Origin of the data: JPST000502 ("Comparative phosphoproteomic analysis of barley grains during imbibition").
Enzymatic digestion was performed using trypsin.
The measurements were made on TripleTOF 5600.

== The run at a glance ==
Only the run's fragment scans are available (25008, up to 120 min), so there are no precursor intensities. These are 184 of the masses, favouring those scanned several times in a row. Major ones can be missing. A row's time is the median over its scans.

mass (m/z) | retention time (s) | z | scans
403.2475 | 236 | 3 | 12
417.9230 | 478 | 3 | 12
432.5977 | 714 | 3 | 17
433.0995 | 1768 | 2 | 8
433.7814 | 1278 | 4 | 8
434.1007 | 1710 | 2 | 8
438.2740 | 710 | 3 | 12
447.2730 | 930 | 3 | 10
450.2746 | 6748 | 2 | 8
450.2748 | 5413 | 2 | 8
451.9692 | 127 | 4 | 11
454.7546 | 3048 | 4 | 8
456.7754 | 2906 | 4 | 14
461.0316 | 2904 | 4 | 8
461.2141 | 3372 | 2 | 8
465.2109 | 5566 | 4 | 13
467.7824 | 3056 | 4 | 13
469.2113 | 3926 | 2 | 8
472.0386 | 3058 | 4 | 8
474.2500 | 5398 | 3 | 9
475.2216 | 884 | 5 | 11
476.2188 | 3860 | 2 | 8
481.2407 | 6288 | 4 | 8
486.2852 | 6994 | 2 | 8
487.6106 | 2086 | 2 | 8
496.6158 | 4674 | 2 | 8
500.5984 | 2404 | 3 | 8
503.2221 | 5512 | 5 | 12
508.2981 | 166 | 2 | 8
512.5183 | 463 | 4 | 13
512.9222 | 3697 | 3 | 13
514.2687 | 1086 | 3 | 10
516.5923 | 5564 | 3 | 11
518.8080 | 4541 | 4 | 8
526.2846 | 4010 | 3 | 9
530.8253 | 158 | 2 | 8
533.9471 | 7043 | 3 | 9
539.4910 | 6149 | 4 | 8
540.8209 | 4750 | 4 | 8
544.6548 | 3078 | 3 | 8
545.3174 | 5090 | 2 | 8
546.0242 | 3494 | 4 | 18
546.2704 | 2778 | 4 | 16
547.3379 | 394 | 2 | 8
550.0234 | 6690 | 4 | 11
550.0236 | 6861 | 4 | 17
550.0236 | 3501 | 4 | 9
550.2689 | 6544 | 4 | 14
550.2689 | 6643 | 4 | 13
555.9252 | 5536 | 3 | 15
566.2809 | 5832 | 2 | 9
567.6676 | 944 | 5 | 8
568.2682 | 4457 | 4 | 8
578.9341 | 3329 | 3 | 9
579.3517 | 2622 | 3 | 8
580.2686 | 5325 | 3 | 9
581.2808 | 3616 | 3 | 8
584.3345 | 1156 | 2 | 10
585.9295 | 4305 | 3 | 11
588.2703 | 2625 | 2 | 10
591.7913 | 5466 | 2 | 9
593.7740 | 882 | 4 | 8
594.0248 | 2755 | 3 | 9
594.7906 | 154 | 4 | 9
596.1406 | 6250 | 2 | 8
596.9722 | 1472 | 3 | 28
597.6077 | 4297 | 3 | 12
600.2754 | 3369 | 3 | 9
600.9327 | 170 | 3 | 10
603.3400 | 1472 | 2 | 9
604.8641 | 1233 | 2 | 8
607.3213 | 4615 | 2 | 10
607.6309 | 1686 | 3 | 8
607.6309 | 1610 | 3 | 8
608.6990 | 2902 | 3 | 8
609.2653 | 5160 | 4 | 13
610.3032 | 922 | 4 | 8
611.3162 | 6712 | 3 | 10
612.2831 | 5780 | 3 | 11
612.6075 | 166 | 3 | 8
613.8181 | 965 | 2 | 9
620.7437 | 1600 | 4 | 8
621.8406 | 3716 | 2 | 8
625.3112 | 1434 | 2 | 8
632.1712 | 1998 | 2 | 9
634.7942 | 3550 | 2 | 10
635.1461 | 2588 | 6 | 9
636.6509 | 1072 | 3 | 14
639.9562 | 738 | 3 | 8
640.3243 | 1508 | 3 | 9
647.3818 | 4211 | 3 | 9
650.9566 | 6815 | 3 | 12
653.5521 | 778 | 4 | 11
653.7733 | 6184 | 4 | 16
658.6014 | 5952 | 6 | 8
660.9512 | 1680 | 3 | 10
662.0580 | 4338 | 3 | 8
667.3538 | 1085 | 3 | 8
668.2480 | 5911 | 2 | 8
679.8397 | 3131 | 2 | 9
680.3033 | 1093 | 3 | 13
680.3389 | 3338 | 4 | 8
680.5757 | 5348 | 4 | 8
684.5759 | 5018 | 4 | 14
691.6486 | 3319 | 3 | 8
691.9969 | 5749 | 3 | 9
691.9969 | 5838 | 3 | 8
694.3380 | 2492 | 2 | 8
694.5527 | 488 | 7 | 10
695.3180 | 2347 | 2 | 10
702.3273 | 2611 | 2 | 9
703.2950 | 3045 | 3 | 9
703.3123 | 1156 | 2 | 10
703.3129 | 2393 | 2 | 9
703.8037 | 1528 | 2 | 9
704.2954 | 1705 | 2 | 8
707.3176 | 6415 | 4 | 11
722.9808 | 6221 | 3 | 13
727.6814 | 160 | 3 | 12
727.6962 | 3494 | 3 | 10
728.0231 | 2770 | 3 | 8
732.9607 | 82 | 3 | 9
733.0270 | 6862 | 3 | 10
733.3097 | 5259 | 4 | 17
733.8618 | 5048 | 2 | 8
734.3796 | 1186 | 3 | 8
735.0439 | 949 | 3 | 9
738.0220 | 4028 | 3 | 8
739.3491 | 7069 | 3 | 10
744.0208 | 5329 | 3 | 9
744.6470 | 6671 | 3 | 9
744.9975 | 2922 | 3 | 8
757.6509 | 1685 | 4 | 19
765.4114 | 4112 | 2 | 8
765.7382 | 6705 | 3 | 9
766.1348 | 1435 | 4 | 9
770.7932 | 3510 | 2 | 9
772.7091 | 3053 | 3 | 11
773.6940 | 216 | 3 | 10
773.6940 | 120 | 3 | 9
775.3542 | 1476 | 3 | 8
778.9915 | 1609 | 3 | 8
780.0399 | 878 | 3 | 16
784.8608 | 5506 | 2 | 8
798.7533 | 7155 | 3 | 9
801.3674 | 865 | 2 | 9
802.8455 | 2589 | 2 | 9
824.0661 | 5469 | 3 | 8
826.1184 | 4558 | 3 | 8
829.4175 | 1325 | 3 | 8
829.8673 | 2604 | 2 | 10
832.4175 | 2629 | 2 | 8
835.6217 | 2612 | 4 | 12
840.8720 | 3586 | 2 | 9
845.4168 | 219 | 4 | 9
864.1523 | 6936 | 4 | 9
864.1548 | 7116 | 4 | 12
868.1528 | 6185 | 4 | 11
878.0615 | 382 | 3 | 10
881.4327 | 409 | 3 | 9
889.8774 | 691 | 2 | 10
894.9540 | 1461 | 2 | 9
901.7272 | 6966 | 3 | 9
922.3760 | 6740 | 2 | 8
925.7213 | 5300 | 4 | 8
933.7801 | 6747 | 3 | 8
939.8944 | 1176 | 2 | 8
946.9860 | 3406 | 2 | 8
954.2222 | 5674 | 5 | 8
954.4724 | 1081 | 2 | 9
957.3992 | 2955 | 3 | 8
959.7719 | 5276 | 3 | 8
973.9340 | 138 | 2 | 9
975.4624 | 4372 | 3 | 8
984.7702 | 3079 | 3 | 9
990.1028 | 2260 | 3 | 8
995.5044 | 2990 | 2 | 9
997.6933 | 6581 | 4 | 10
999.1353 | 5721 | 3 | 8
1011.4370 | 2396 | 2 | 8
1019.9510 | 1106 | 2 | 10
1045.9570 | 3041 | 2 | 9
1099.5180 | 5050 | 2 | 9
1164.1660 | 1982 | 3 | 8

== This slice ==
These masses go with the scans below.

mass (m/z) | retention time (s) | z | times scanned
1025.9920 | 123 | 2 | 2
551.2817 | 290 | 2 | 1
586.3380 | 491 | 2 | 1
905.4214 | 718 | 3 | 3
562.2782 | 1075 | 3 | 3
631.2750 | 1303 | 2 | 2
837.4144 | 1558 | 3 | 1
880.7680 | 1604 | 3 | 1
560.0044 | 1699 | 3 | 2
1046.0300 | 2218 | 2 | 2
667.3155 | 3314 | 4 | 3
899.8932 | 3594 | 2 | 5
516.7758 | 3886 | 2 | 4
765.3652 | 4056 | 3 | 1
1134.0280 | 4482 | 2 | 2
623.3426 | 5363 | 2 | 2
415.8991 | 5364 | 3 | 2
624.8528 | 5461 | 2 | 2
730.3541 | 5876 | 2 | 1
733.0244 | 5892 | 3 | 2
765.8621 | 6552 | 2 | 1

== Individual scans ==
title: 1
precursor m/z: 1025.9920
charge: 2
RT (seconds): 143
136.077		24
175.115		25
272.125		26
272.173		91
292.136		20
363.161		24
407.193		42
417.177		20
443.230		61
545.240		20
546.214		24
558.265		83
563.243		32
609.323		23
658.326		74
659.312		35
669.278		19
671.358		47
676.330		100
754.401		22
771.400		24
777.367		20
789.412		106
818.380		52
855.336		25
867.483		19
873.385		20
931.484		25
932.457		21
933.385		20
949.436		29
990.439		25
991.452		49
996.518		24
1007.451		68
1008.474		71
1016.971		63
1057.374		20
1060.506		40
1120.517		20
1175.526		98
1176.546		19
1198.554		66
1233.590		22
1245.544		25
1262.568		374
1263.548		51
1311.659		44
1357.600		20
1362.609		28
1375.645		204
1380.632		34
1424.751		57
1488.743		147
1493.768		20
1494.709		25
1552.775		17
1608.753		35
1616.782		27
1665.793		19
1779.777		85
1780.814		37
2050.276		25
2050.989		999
Best hit: EAAYQIISDELM[+15.9949]LDGNPR
Estimated confidence: high, 99%
Explained peaks: y2 (272.173), y4 (443.230), y5 (558.265), y6 (671.358), y7 (818.380), y8 (931.484), y9 (1060.506), y10 (1175.526), y11 (1262.568), y12 (1375.645), y13 (1488.743), y14 (1616.782), b3 (272.125), b5 (563.243), b6 (676.330), b7 (789.412), b10 (1120.517), b11 (1233.590), b12 (1380.632), b14 (1608.753), b15 (1665.793), b16 (1779.777), y11-17 (1245.544), y12-64 (1311.659), b4-18 (417.177), b5-18 (545.240), b5-17 (546.214), b6-18 (658.326), b6-17 (659.312), b7-18 (771.400), b12-18 (1362.609), precursor-18^2 (1016.971), immonium Y (136.077)

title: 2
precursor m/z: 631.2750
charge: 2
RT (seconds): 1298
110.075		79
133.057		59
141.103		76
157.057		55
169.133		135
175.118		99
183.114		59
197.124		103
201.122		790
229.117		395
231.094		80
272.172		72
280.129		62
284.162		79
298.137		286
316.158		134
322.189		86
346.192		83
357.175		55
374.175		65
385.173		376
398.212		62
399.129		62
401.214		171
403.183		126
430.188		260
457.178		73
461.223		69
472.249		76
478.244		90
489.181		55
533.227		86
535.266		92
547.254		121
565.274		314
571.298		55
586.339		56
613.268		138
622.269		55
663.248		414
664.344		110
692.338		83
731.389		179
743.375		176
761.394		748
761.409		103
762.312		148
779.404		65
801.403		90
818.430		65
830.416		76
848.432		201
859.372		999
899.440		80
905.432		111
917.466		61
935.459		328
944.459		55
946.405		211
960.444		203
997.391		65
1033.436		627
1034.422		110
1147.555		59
Best hit: DLSSPVSSS[+79.9663]FR
Estimated confidence: fairly high, 85%
Lower-ranked matches: DLSSPVSS[+79.9663]SFR (very low, 15%)
The doubt is over which residue is modified.
Explained peaks (top candidate): y1 (175.118), y2 (322.189), y3 (489.181), y5 (663.248), y6 (762.312), y7 (859.372), y7^2 (430.188), y8 (946.405), y9 (1033.436), b2 (229.117), b4 (403.183), y4-98 (478.244), y5-98 (565.274), y6-98 (664.344), y7-98 (761.394), y8-98 (848.432), y9-98 (935.459), b3-18 (298.137), b4-18 (385.173), a2 (201.122), precursor-18^2 (622.269), internal SPV (284.162)

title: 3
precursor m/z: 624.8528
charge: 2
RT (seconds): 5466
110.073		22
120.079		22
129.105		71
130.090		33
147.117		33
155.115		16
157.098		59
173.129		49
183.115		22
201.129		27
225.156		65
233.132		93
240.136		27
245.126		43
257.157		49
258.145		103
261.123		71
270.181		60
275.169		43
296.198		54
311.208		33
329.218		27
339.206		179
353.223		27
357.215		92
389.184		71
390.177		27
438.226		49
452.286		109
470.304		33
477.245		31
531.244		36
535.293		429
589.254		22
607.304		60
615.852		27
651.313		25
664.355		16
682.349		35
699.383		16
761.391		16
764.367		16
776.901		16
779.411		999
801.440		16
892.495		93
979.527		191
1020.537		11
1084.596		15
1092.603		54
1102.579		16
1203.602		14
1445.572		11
Best hit: GVLSLPFPYQK
Estimated confidence: high, 99%
Explained peaks: y2 (275.169), y4 (535.293), y5 (682.349), y6 (779.411), y7 (892.495), y8 (979.527), y9 (1092.603), b2 (157.098), b3 (270.181), b4 (357.215), b5 (470.304), b10 (1102.579), y2-17 (258.145), b4-18 (339.206), b5-18 (452.286), b10-18 (1084.596), a4 (329.218), precursor-18^2 (615.852), internal PY (261.123), internal PYQ (389.184), immonium F (120.079)

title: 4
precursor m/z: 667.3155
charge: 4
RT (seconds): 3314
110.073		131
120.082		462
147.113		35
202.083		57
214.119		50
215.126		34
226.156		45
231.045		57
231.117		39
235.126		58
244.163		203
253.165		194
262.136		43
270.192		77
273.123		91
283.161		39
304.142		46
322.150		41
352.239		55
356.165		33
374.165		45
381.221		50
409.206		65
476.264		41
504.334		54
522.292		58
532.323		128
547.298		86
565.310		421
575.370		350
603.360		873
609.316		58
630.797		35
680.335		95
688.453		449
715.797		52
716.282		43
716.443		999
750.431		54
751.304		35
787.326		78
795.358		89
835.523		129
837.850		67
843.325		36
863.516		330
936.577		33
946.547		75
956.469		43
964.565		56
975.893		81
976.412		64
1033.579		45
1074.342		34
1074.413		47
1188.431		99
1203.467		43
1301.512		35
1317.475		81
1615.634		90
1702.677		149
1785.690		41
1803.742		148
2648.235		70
Best hit: LRVYAIFTSNAINC[+305.0682]DDPSHPK
Estimated confidence: fairly high, 90%
Explained peaks: y1 (147.113), y2 (244.163), y3 (381.221), y5 (565.310), y5^2 (283.161), y6 (680.335), y7 (795.358), y9 (1317.475), y10^2 (715.797), y11^2 (751.304), y12 (1615.634), y13 (1702.677), y14 (1803.742), y15^2 (975.893), b2 (270.192), b4 (532.323), b5 (603.360), b6 (716.443), b7 (863.516), b8 (964.565), y2-18 (226.156), y5-18 (547.298), y13-17^2 (843.325), y14-18 (1785.690), b2-17 (253.165), b3-17 (352.239), b8-18 (946.547), b9-18 (1033.579), a5 (575.370), a6 (688.453), a7 (835.523), internal SN (202.083), internal PSH-18 (304.142), internal PSH (322.150), internal TSNA (374.165), immonium H (110.073), immonium F (120.082)

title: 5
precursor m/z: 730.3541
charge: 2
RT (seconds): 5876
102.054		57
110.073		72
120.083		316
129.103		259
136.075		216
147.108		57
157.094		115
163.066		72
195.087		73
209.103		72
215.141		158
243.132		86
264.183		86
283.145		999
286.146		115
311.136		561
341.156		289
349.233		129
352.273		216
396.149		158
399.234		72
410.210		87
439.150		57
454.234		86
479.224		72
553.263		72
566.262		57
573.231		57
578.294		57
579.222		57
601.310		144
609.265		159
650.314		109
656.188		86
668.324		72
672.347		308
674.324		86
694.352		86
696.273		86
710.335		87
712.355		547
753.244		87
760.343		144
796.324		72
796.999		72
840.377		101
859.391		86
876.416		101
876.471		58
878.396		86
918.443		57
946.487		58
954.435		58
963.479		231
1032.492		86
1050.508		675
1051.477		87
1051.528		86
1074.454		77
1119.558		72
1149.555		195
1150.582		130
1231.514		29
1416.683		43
Best hit: YFVSSGFAFIHAN
Estimated confidence: high, 99%
Explained peaks: y3 (341.156), y4 (454.234), y5 (601.310), y6 (672.347), y9 (963.479), y10 (1050.508), y11 (1149.555), b2 (311.136), b3 (410.210), b8 (859.391), b10 (1119.558), y10-18 (1032.492), b4-18 (479.224), b5-18 (566.262), a2 (283.145), internal HA (209.103), immonium H (110.073), immonium F (120.083), immonium Y (136.075)

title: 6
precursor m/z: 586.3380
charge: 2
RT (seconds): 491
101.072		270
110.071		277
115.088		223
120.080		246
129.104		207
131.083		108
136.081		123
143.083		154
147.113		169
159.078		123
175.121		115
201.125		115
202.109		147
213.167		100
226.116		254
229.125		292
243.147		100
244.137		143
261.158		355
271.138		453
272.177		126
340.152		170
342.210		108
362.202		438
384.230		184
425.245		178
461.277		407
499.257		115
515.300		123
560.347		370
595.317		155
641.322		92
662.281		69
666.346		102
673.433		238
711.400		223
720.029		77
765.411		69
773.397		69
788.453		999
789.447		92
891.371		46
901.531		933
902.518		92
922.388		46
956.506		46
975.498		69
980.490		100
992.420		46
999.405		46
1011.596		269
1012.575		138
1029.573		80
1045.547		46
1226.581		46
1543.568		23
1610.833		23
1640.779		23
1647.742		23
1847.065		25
Best hit: AAQLDIVVTNK
Estimated confidence: high, 99%
Explained peaks: y1 (147.113), y2 (261.158), y3 (362.202), y4 (461.277), y5 (560.347), y6 (673.433), y7 (788.453), y8 (901.531), y9^2 (515.300), b2 (143.083), b3 (271.138), b4 (384.230), b5 (499.257), b7 (711.400), y1-18 (129.104), y9-18 (1011.596), y9-17 (1012.575), b6-17 (595.317), a2 (115.088), a3 (243.147), internal VT (201.125), immonium Q (101.072)

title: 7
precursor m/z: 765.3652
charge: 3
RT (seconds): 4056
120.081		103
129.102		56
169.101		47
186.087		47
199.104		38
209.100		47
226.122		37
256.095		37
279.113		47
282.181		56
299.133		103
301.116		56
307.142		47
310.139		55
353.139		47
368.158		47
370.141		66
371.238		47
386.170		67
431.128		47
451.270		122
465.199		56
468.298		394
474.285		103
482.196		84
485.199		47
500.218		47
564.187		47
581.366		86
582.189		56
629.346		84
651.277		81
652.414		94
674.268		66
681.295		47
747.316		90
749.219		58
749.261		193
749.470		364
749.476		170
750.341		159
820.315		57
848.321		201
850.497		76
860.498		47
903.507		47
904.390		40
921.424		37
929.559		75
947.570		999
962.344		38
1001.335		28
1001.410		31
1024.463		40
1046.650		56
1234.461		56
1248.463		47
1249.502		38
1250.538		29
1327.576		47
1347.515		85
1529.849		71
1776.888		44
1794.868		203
Best hit: [+42.0106]-AANSNPS[+79.9663]PSAGGDVPTPALPPVR
Estimated confidence: medium, 65%
Lower-ranked matches: [+42.0106]-AANSNPSPS[+79.9663]AGGDVPTPALPPVR (very low, 30%)
The doubt is over which residue is modified.
Explained peaks (top candidate): y3 (371.238), y4 (468.298), y5 (581.366), y6 (652.414), y7 (749.470), y9 (947.570), y9^2 (474.285), y10 (1046.650), y18 (1794.868), b3 (299.133), b4 (386.170), b5 (500.218), b13 (1248.463), b14 (1347.515), y4-17 (451.270), y9-18 (929.559), y13-18^2 (629.346), y18-18 (1776.888), b4-18 (368.158), b5-18 (482.196), b10-98 (921.424), internal AN (186.087), internal PAL (282.181), internal AGGD (301.116), internal PSAGGD (485.199)

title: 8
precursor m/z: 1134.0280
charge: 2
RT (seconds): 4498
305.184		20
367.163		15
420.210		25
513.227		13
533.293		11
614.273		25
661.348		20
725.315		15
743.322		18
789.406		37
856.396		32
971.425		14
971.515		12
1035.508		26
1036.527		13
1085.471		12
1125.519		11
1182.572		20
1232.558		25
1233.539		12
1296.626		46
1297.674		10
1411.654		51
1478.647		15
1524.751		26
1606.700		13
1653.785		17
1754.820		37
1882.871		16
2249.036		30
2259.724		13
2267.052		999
Best hit: DPTAQTELDNFM[+15.9949]VQQLDGTK
Estimated confidence: fairly high, 90%
Lower-ranked matches: DPTAQTELDNYMVQQLDGTK (very low, 5%)
Different peptides fit this precursor.
Explained peaks (top candidate): y3 (305.184), y4 (420.210), y5 (533.293), y6 (661.348), y7 (789.406), y9 (1035.508), y10 (1182.572), y11 (1296.626), y12 (1411.654), y13 (1524.751), y14 (1653.785), y15 (1754.820), y16 (1882.871), b5 (513.227), b6 (614.273), b7 (743.322), b8 (856.396), b9 (971.425), b10 (1085.471), b11 (1232.558), b13 (1478.647), b14 (1606.700), y9-64 (971.515), b4-18 (367.163), b7-18 (725.315), precursor-17^2 (1125.519), precursor (2267.052)

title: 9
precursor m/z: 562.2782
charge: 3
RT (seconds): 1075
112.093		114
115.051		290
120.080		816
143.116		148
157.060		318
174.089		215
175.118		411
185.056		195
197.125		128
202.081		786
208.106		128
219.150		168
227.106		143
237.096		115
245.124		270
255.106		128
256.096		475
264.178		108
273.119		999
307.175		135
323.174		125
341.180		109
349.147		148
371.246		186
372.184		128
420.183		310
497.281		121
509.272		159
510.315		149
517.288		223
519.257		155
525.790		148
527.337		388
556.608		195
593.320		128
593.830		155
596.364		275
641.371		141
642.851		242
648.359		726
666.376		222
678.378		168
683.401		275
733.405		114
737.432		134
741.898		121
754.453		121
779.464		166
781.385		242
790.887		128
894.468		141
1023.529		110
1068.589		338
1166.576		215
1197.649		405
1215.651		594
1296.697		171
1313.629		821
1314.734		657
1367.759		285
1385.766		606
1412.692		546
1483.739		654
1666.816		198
Best hit: NSAVFSNALSS[+79.9663]PVRR
Estimated confidence: fairly high, 90%
Lower-ranked matches: NSAVFSNALS[+79.9663]SPVRR (very low, 5%)
The doubt is over which residue is modified.
Explained peaks (top candidate): y1 (175.118), y4 (527.337), y4^2 (264.178), y6 (781.385), y7 (894.468), y10 (1166.576), y11 (1313.629), y12 (1412.692), y13 (1483.739), b2 (202.081), b3 (273.119), b4 (372.184), b5 (519.257), y4-17 (510.315), y5-98 (596.364), y6-98 (683.401), y10-98 (1068.589), y11-98 (1215.651), y12-98 (1314.734), y13-98 (1385.766), b2-17 (185.056), b3-18 (255.106), b3-17 (256.096), a2 (174.089), a3 (245.124), precursor-17^3 (556.608), immonium F (120.080)

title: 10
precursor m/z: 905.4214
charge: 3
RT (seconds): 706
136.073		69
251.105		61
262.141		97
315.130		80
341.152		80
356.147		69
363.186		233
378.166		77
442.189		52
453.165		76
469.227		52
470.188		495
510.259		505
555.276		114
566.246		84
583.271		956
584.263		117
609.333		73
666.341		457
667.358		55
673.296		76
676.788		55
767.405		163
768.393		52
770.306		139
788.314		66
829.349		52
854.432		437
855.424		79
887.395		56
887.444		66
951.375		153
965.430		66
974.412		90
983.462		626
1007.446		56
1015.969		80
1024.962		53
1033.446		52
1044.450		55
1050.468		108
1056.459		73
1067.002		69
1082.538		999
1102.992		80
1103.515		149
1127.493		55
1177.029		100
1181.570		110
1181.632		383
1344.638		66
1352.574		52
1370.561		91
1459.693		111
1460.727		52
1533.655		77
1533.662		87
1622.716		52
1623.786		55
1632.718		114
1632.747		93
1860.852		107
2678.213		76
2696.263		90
Best hit: NPEEIPW[+3.9949]GEAGADYVVESTGVFTDK
Estimated confidence: medium, 80%
Explained peaks: y2 (262.141), y3 (363.186), y4 (510.259), y5 (609.333), y6 (666.341), y7 (767.405), y8 (854.432), y9 (983.462), y10 (1082.538), y13 (1459.693), b3 (341.152), b4 (470.188), b5 (583.271), b9 (1056.459), b10 (1127.493), b13 (1370.561), b14 (1533.655), b15 (1632.718), b17 (1860.852), b4-17 (453.165), b5-17 (566.246), b13-18 (1352.574), a5 (555.276), internal GEAG (315.130), internal PEE (356.147), internal DYV (378.166), internal PEEI (469.227), immonium Y (136.073)

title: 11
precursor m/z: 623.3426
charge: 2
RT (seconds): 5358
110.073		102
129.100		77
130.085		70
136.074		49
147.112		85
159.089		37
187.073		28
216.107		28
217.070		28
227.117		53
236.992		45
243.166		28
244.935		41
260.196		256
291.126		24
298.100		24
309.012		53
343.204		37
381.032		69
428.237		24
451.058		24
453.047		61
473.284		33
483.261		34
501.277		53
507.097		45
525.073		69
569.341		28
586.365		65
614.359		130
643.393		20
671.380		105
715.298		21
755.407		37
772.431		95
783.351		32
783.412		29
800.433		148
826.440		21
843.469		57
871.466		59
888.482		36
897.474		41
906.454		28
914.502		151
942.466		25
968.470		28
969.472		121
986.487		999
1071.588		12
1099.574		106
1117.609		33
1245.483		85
Best hit: RSVGTLGEADLK
Estimated confidence: high, 99%
Explained peaks: y1 (147.112), y2 (260.196), b3 (343.204), b5 (501.277), b6 (614.359), b7 (671.380), b8 (800.433), b9 (871.466), b10 (986.487), b11 (1099.574), y1-18 (129.100), y1-17 (130.085), y2-17 (243.166), b2-17 (227.117), b5-18 (483.261), b10-18 (968.470), b10-17 (969.472), a5 (473.284), a6 (586.365), a8 (772.431), a9 (843.469)

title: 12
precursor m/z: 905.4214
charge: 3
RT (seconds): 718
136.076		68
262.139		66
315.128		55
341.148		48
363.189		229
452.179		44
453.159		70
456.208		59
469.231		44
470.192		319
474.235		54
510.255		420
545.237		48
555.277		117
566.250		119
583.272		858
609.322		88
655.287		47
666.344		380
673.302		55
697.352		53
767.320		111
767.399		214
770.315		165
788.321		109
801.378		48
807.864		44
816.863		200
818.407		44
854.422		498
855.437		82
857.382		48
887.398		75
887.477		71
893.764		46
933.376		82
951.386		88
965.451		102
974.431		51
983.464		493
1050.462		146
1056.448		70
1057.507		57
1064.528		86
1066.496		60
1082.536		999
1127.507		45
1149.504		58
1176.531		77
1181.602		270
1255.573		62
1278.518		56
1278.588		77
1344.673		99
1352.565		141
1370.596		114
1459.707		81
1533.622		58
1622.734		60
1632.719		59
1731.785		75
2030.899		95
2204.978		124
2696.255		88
Best hit: NPEEIPW[+3.9949]GEAGADYVVESTGVFTDK
Estimated confidence: fairly high, 85%
Explained peaks: y2 (262.139), y3 (363.189), y4 (510.255), y5 (609.322), y6 (666.344), y7 (767.399), y8 (854.422), y9 (983.464), y10 (1082.536), y11 (1181.602), y12 (1344.673), y13 (1459.707), y20^2 (1066.496), b3 (341.148), b4 (470.192), b5 (583.272), b9 (1056.448), b10 (1127.507), b12 (1255.573), b13 (1370.596), b14 (1533.622), b15 (1632.719), b16 (1731.785), b21 (2204.978), y9-18 (965.451), y10-18 (1064.528), y20-18^2 (1057.507), b4-18 (452.179), b4-17 (453.159), b5-17 (566.250), b13-18 (1352.565), b19-18 (2030.899), a5 (555.277), internal GEAG (315.128), internal PEEI (469.231), internal PW[+3.9949]GEA (545.237), immonium Y (136.076)

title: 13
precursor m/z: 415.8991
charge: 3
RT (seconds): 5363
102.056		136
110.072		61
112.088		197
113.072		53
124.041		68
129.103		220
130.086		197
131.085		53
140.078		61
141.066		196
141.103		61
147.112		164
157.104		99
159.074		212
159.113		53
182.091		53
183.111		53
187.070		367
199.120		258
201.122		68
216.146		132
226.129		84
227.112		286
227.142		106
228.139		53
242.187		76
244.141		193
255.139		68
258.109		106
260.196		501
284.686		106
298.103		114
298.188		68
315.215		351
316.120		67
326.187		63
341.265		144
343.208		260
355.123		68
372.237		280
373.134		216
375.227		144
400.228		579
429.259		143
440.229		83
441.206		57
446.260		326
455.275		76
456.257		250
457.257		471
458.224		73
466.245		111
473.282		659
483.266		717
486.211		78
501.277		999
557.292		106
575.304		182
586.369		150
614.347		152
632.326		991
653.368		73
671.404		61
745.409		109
Same neutral mass as scan 11, at another charge and at about the same time. Shared peaks include that scan's b3, b5, y1 and y2.
Best hit: RSVGTLGEADLK
Estimated confidence: high, 99%
Explained peaks: y1 (147.112), y2 (260.196), y3 (375.227), y4 (446.260), y5 (575.304), y6 (632.326), y7 (745.409), b2 (244.141), b3 (343.208), b4 (400.228), b5 (501.277), y1-18 (129.103), y1-17 (130.086), y2-18 (242.187), y5-18 (557.292), b2-18 (226.129), b2-17 (227.112), b3-17 (326.187), b5-18 (483.266), b7-18 (653.368), a2 (216.146), a3 (315.215), a4 (372.237), a5 (473.282), internal GT-18 (141.066), internal GT (159.074), internal GE (187.070), internal GEA (258.109), internal GEAD (373.134), immonium E (102.056), immonium R-17 (112.088)

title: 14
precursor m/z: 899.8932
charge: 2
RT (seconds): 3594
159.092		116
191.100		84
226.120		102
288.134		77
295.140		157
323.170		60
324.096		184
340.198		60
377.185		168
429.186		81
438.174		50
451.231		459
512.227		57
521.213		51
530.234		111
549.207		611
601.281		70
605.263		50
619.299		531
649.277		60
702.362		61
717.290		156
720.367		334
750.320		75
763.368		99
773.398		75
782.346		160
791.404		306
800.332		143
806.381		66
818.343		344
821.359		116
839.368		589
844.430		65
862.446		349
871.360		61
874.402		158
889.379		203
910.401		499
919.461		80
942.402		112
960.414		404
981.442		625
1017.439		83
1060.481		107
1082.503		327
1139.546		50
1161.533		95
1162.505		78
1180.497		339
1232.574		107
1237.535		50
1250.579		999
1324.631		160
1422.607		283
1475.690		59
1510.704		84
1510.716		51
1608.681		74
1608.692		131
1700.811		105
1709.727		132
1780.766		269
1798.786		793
Best hit: GVS[+79.9663]PQPATAAGYGGQWTA
Estimated confidence: high, 99%
Explained peaks: y2 (191.100), y3 (377.185), y7 (782.346), y8 (839.368), y9 (910.401), y10 (981.442), y13 (1250.579), y15 (1475.690), b3 (324.096), b5 (549.207), b7 (717.290), b8 (818.343), b9 (889.379), b10 (960.414), b11 (1017.439), b12 (1180.497), b13 (1237.535), b15 (1422.607), b16 (1608.681), b17 (1709.727), y8-18 (821.359), y13-18 (1232.574), b3-98 (226.120), b4-98 (323.170), b5-98 (451.231), b8-98 (720.367), b8-18 (800.332), b9-98 (791.404), b9-18 (871.360), b10-98 (862.446), b10-18 (942.402), b11-98 (919.461), b12-18 (1162.505), b13-98 (1139.546), b15-98 (1324.631), b16-98 (1510.704), a5 (521.213), precursor (1798.786), internal WT (288.134), internal GGQW (429.186), immonium W (159.092)

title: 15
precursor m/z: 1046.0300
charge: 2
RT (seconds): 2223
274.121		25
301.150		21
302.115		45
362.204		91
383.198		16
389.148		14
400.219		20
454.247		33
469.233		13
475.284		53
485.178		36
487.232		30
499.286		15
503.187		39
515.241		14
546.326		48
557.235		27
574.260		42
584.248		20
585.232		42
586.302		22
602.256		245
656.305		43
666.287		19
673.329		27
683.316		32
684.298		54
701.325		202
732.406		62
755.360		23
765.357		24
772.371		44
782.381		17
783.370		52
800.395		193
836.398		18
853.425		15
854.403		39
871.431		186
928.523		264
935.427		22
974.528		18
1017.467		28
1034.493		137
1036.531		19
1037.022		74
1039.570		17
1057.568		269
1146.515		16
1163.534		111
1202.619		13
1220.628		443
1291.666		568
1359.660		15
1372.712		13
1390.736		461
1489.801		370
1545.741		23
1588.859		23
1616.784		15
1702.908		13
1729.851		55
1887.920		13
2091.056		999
Best hit: DWSNVVVAYEPVWAIGTGK
Estimated confidence: high, 99%
Explained peaks: y4 (362.204), y5 (475.284), y6 (546.326), y7 (732.406), y9 (928.523), y10 (1057.568), y11 (1220.628), y12 (1291.666), y13 (1390.736), y14 (1489.801), y15 (1588.859), y16 (1702.908), b2 (302.115), b3 (389.148), b4 (503.187), b5 (602.256), b6 (701.325), b7 (800.395), b8 (871.431), b9 (1034.493), b10 (1163.534), b12 (1359.660), b13 (1545.741), b14 (1616.784), b15 (1729.851), b17 (1887.920), y10-18 (1039.570), y11-18 (1202.619), y13-18 (1372.712), b4-18 (485.178), b5-18 (584.248), b5-17 (585.232), b6-18 (683.316), b6-17 (684.298), b7-18 (782.381), b7-17 (783.370), b8-18 (853.425), b8-17 (854.403), b9-17 (1017.467), b10-17 (1146.515), a2 (274.121), a5 (574.260), a6 (673.329), precursor-18^2 (1037.022), precursor (2091.056), internal SNV (301.150), internal SNVV (400.219), internal PVWA (454.247), internal WSNV (487.232)

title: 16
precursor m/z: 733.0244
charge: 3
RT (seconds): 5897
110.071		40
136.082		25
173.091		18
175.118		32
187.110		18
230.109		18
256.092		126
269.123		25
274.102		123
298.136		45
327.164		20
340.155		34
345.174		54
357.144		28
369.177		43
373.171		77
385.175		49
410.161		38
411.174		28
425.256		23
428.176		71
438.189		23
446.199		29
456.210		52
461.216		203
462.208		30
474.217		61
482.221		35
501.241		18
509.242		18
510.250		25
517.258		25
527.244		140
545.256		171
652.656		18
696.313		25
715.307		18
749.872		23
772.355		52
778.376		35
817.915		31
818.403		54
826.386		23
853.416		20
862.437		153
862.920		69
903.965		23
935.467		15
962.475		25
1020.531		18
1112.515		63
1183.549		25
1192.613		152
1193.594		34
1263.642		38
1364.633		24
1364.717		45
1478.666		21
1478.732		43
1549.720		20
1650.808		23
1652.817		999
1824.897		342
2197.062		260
Best hit: ASDVTAPGGGALAGGSRPVDGGGDR
Estimated confidence: fairly high, 90%
Explained peaks: y1 (175.118), y5 (461.216), y8 (772.355), y17^2 (749.872), y18^2 (778.376), y19 (1652.817), y20^2 (862.437), y21 (1824.897), y22^2 (962.475), b3 (274.102), b4 (373.171), b5 (474.217), b6 (545.256), y12-17 (1112.515), y13-17 (1183.549), y19-18^2 (817.915), y19-17^2 (818.403), y20-18^2 (853.416), b3-18 (256.092), b5-18 (456.210), b6-18 (527.244), a4 (345.174), a6 (517.258), precursor (2197.062), internal TA (173.091), internal PGGG (269.123), internal TAPG (327.164), internal PVDG (369.177)

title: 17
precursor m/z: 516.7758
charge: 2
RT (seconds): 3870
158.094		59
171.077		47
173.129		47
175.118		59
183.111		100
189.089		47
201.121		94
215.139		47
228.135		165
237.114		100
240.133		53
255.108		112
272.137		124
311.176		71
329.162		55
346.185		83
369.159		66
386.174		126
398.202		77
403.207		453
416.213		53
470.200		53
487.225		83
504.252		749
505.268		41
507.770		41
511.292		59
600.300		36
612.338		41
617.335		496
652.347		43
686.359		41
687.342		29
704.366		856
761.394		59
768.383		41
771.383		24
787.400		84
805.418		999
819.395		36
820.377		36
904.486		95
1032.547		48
Best hit: GAVTSLTGGNR
Estimated confidence: high, 99%
Explained peaks: y1 (175.118), y3 (346.185), y4 (403.207), y5 (504.252), y6 (617.335), y7 (704.366), y8 (805.418), y9 (904.486), b3 (228.135), b5 (416.213), y1-17 (158.094), y2-17 (272.137), y3-17 (329.162), y4-17 (386.174), y5-17 (487.225), y6-17 (600.300), y7-18 (686.359), y7-17 (687.342), y8-18 (787.400), b4-18 (311.176), b5-18 (398.202), b6-18 (511.292), b7-18 (612.338), precursor-18^2 (507.770), precursor (1032.547), internal TS-18 (171.077), internal TS (189.089), internal LT (215.139)

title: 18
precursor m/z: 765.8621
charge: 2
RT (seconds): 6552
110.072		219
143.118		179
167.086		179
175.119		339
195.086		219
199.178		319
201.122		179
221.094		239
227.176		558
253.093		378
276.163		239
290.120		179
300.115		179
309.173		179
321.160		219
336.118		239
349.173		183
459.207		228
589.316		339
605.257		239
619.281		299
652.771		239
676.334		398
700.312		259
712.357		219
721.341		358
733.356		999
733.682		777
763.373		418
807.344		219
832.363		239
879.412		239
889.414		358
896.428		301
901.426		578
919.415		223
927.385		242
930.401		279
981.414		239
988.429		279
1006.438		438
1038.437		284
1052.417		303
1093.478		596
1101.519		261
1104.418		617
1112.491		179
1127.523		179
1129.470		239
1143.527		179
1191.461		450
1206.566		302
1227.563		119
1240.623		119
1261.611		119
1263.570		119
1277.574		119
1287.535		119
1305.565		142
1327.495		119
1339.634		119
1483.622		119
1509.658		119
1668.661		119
Best hit: LLLSSS[+79.9663]SSSANSAAR
Estimated confidence: low, 50%
Lower-ranked matches: LLLSSSS[+79.9663]SSANSAAR (low, 45%)
The doubt is over which residue is modified.
Explained peaks (top candidate): y1 (175.119), y6 (589.316), y7 (676.334), y8 (763.373), y11 (1104.418), y12 (1191.461), y13^2 (652.771), b2 (227.176), y10-98 (919.415), y11-98 (1006.438), y12-98 (1093.478), y13-98 (1206.566), y13-17 (1287.535), y14-18^2 (700.312), a2 (199.178)

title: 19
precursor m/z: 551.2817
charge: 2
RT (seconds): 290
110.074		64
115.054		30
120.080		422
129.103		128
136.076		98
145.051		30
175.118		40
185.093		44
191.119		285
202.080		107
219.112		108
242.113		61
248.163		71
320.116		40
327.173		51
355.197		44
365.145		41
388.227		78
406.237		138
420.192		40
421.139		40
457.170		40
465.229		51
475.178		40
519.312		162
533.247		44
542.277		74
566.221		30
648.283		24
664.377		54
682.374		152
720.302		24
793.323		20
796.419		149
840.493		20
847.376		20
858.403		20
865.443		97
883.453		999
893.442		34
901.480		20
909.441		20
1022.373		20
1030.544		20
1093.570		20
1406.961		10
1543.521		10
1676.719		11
Best hit: AFSNYLGTTK
Estimated confidence: high, 99%
Explained peaks: y2 (248.163), y4 (406.237), y5 (519.312), y6 (682.374), y7 (796.419), y8 (883.453), b2 (219.112), b4 (420.192), y1-18 (129.103), y6-18 (664.377), y8-18 (865.443), b5-17 (566.221), a2 (191.119), precursor-18^2 (542.277), internal SNY (365.145), immonium F (120.080), immonium Y (136.076)

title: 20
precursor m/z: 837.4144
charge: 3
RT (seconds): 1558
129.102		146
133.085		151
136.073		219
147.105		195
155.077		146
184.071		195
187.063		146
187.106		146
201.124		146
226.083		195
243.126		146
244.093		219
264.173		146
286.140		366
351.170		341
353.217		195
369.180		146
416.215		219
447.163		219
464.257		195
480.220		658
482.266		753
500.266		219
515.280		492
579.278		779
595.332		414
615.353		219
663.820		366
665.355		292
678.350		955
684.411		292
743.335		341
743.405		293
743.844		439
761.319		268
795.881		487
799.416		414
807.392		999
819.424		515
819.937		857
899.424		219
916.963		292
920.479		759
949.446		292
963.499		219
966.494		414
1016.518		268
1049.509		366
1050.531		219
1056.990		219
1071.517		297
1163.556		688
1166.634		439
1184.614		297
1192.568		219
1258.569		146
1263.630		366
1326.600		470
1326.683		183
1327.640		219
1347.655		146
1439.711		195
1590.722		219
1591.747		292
Best hit: EGVITIADGNTLYNELEVVEGM[+15.9949]K
Estimated confidence: high, 99%
Explained peaks: y3 (351.170), y4 (480.220), y5 (579.278), y6 (678.350), y7 (807.392), y8 (920.479), y9 (1049.509), y10 (1163.556), y11 (1326.600), y11^2 (663.820), y12 (1439.711), y17^2 (949.446), b3 (286.140), b5 (500.266), b8 (799.416), b11 (1071.517), b12 (1184.614), b13 (1347.655), y1-18 (129.102), y4-64 (416.215), y5-64 (515.280), b5-18 (482.266), internal NE-18 (226.083), internal NE (244.093), immonium Y (136.073)

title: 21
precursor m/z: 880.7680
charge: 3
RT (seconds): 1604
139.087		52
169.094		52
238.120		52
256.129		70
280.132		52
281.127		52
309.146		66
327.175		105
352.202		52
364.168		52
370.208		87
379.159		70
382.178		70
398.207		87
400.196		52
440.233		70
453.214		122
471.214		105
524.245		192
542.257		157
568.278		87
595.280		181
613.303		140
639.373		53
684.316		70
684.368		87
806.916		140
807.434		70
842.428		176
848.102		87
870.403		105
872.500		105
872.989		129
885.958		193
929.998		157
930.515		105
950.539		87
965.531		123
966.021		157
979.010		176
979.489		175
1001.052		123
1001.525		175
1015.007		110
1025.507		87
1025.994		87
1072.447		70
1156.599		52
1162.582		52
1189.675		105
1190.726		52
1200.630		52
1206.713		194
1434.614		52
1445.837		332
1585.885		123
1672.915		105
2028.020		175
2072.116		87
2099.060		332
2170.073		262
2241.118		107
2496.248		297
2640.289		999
Best hit: GSPSAAAAADASAS[+79.9663]PAAPAAAAGGLGRPLR
Estimated confidence: fairly high, 85%
Explained peaks: y13 (1206.713), y14^2 (639.373), y16 (1445.837), y17^2 (806.916), y18^2 (842.428), y19^2 (885.958), y22 (2028.020), y23 (2099.060), y24 (2170.073), y25 (2241.118), y26^2 (1156.599), y28 (2496.248), b6 (471.214), b7 (542.257), b8 (613.303), b11 (870.403), b17 (1434.614), y10-17 (950.539), y13-17 (1189.675), y18-98 (1585.885), y19-98 (1672.915), y20-98^2 (872.500), y21-98^2 (929.998), y22-98^2 (965.531), y23-98^2 (1001.052), y24-98 (2072.116), b5-18 (382.178), b6-18 (453.214), b7-18 (524.245), b8-18 (595.280), precursor-98^3 (848.102), precursor (2640.289), internal PSA-18 (238.120), internal PSA (256.129), internal PSAAA (398.207)

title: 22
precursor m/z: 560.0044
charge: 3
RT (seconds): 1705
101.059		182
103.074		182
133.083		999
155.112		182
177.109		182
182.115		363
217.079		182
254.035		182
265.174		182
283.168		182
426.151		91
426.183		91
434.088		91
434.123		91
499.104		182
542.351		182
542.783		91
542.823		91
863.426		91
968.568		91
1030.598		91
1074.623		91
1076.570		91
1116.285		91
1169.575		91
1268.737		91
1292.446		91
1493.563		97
Best hit: no confident match

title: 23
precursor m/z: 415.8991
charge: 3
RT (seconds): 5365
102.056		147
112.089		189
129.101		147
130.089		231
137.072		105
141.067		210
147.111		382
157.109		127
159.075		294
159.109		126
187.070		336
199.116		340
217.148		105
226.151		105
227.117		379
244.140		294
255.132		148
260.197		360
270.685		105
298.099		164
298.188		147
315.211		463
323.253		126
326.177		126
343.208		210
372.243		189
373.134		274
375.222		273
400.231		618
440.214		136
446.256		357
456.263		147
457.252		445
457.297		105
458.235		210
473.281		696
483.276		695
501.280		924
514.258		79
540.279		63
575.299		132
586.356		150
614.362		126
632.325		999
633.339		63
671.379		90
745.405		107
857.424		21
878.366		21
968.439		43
The same precursor as scan 13 and at about the same time. The peaks in common include that scan's b5, y1, y2, y3, y4, y5, y6 and y7.
Best hit: RSVGTLGEADLK
Estimated confidence: high, 99%
Explained peaks: y1 (147.111), y2 (260.197), y3 (375.222), y4 (446.256), y5 (575.299), y6 (632.325), y7 (745.405), b2 (244.140), b3 (343.208), b4 (400.231), b5 (501.280), b6 (614.362), b7 (671.379), y1-18 (129.101), b2-17 (227.117), b3-17 (326.177), b5-18 (483.276), a3 (315.211), a5 (473.281), internal GT-18 (141.067), internal GT (159.075), internal GE (187.070), internal GEAD (373.134), immonium E (102.056)

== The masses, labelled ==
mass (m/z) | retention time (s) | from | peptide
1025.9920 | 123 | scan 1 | EAAYQIISDELM[+15.9949]LDGNPR
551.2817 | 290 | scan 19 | AFSNYLGTTK
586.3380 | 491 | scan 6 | AAQLDIVVTNK
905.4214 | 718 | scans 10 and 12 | NPEEIPW[+3.9949]GEAGADYVVESTGVFTDK
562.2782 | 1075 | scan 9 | NSAVFSNALSS[+79.9663]PVRR (site uncertain)
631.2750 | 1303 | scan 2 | DLSSPVSSS[+79.9663]FR (site uncertain)
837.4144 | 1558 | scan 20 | EGVITIADGNTLYNELEVVEGM[+15.9949]K
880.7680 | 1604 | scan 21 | GSPSAAAAADASAS[+79.9663]PAAPAAAAGGLGRPLR
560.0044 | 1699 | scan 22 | unlabelled
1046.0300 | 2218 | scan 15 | DWSNVVVAYEPVWAIGTGK
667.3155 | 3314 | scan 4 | LRVYAIFTSNAINC[+305.0682]DDPSHPK
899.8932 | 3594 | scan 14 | GVS[+79.9663]PQPATAAGYGGQWTA
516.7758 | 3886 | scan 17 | GAVTSLTGGNR
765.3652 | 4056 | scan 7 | [+42.0106]-AANSNPS[+79.9663]PSAGGDVPTPALPPVR (site uncertain)
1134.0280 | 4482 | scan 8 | DPTAQTELDNFM[+15.9949]VQQLDGTK
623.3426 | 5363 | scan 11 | RSVGTLGEADLK
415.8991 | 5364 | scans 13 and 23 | RSVGTLGEADLK
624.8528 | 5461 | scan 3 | GVLSLPFPYQK
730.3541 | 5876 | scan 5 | YFVSSGFAFIHAN
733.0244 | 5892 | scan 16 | ASDVTAPGGGALAGGSRPVDGGGDR
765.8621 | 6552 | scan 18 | LLLSSS[+79.9663]SSSANSAAR (site uncertain)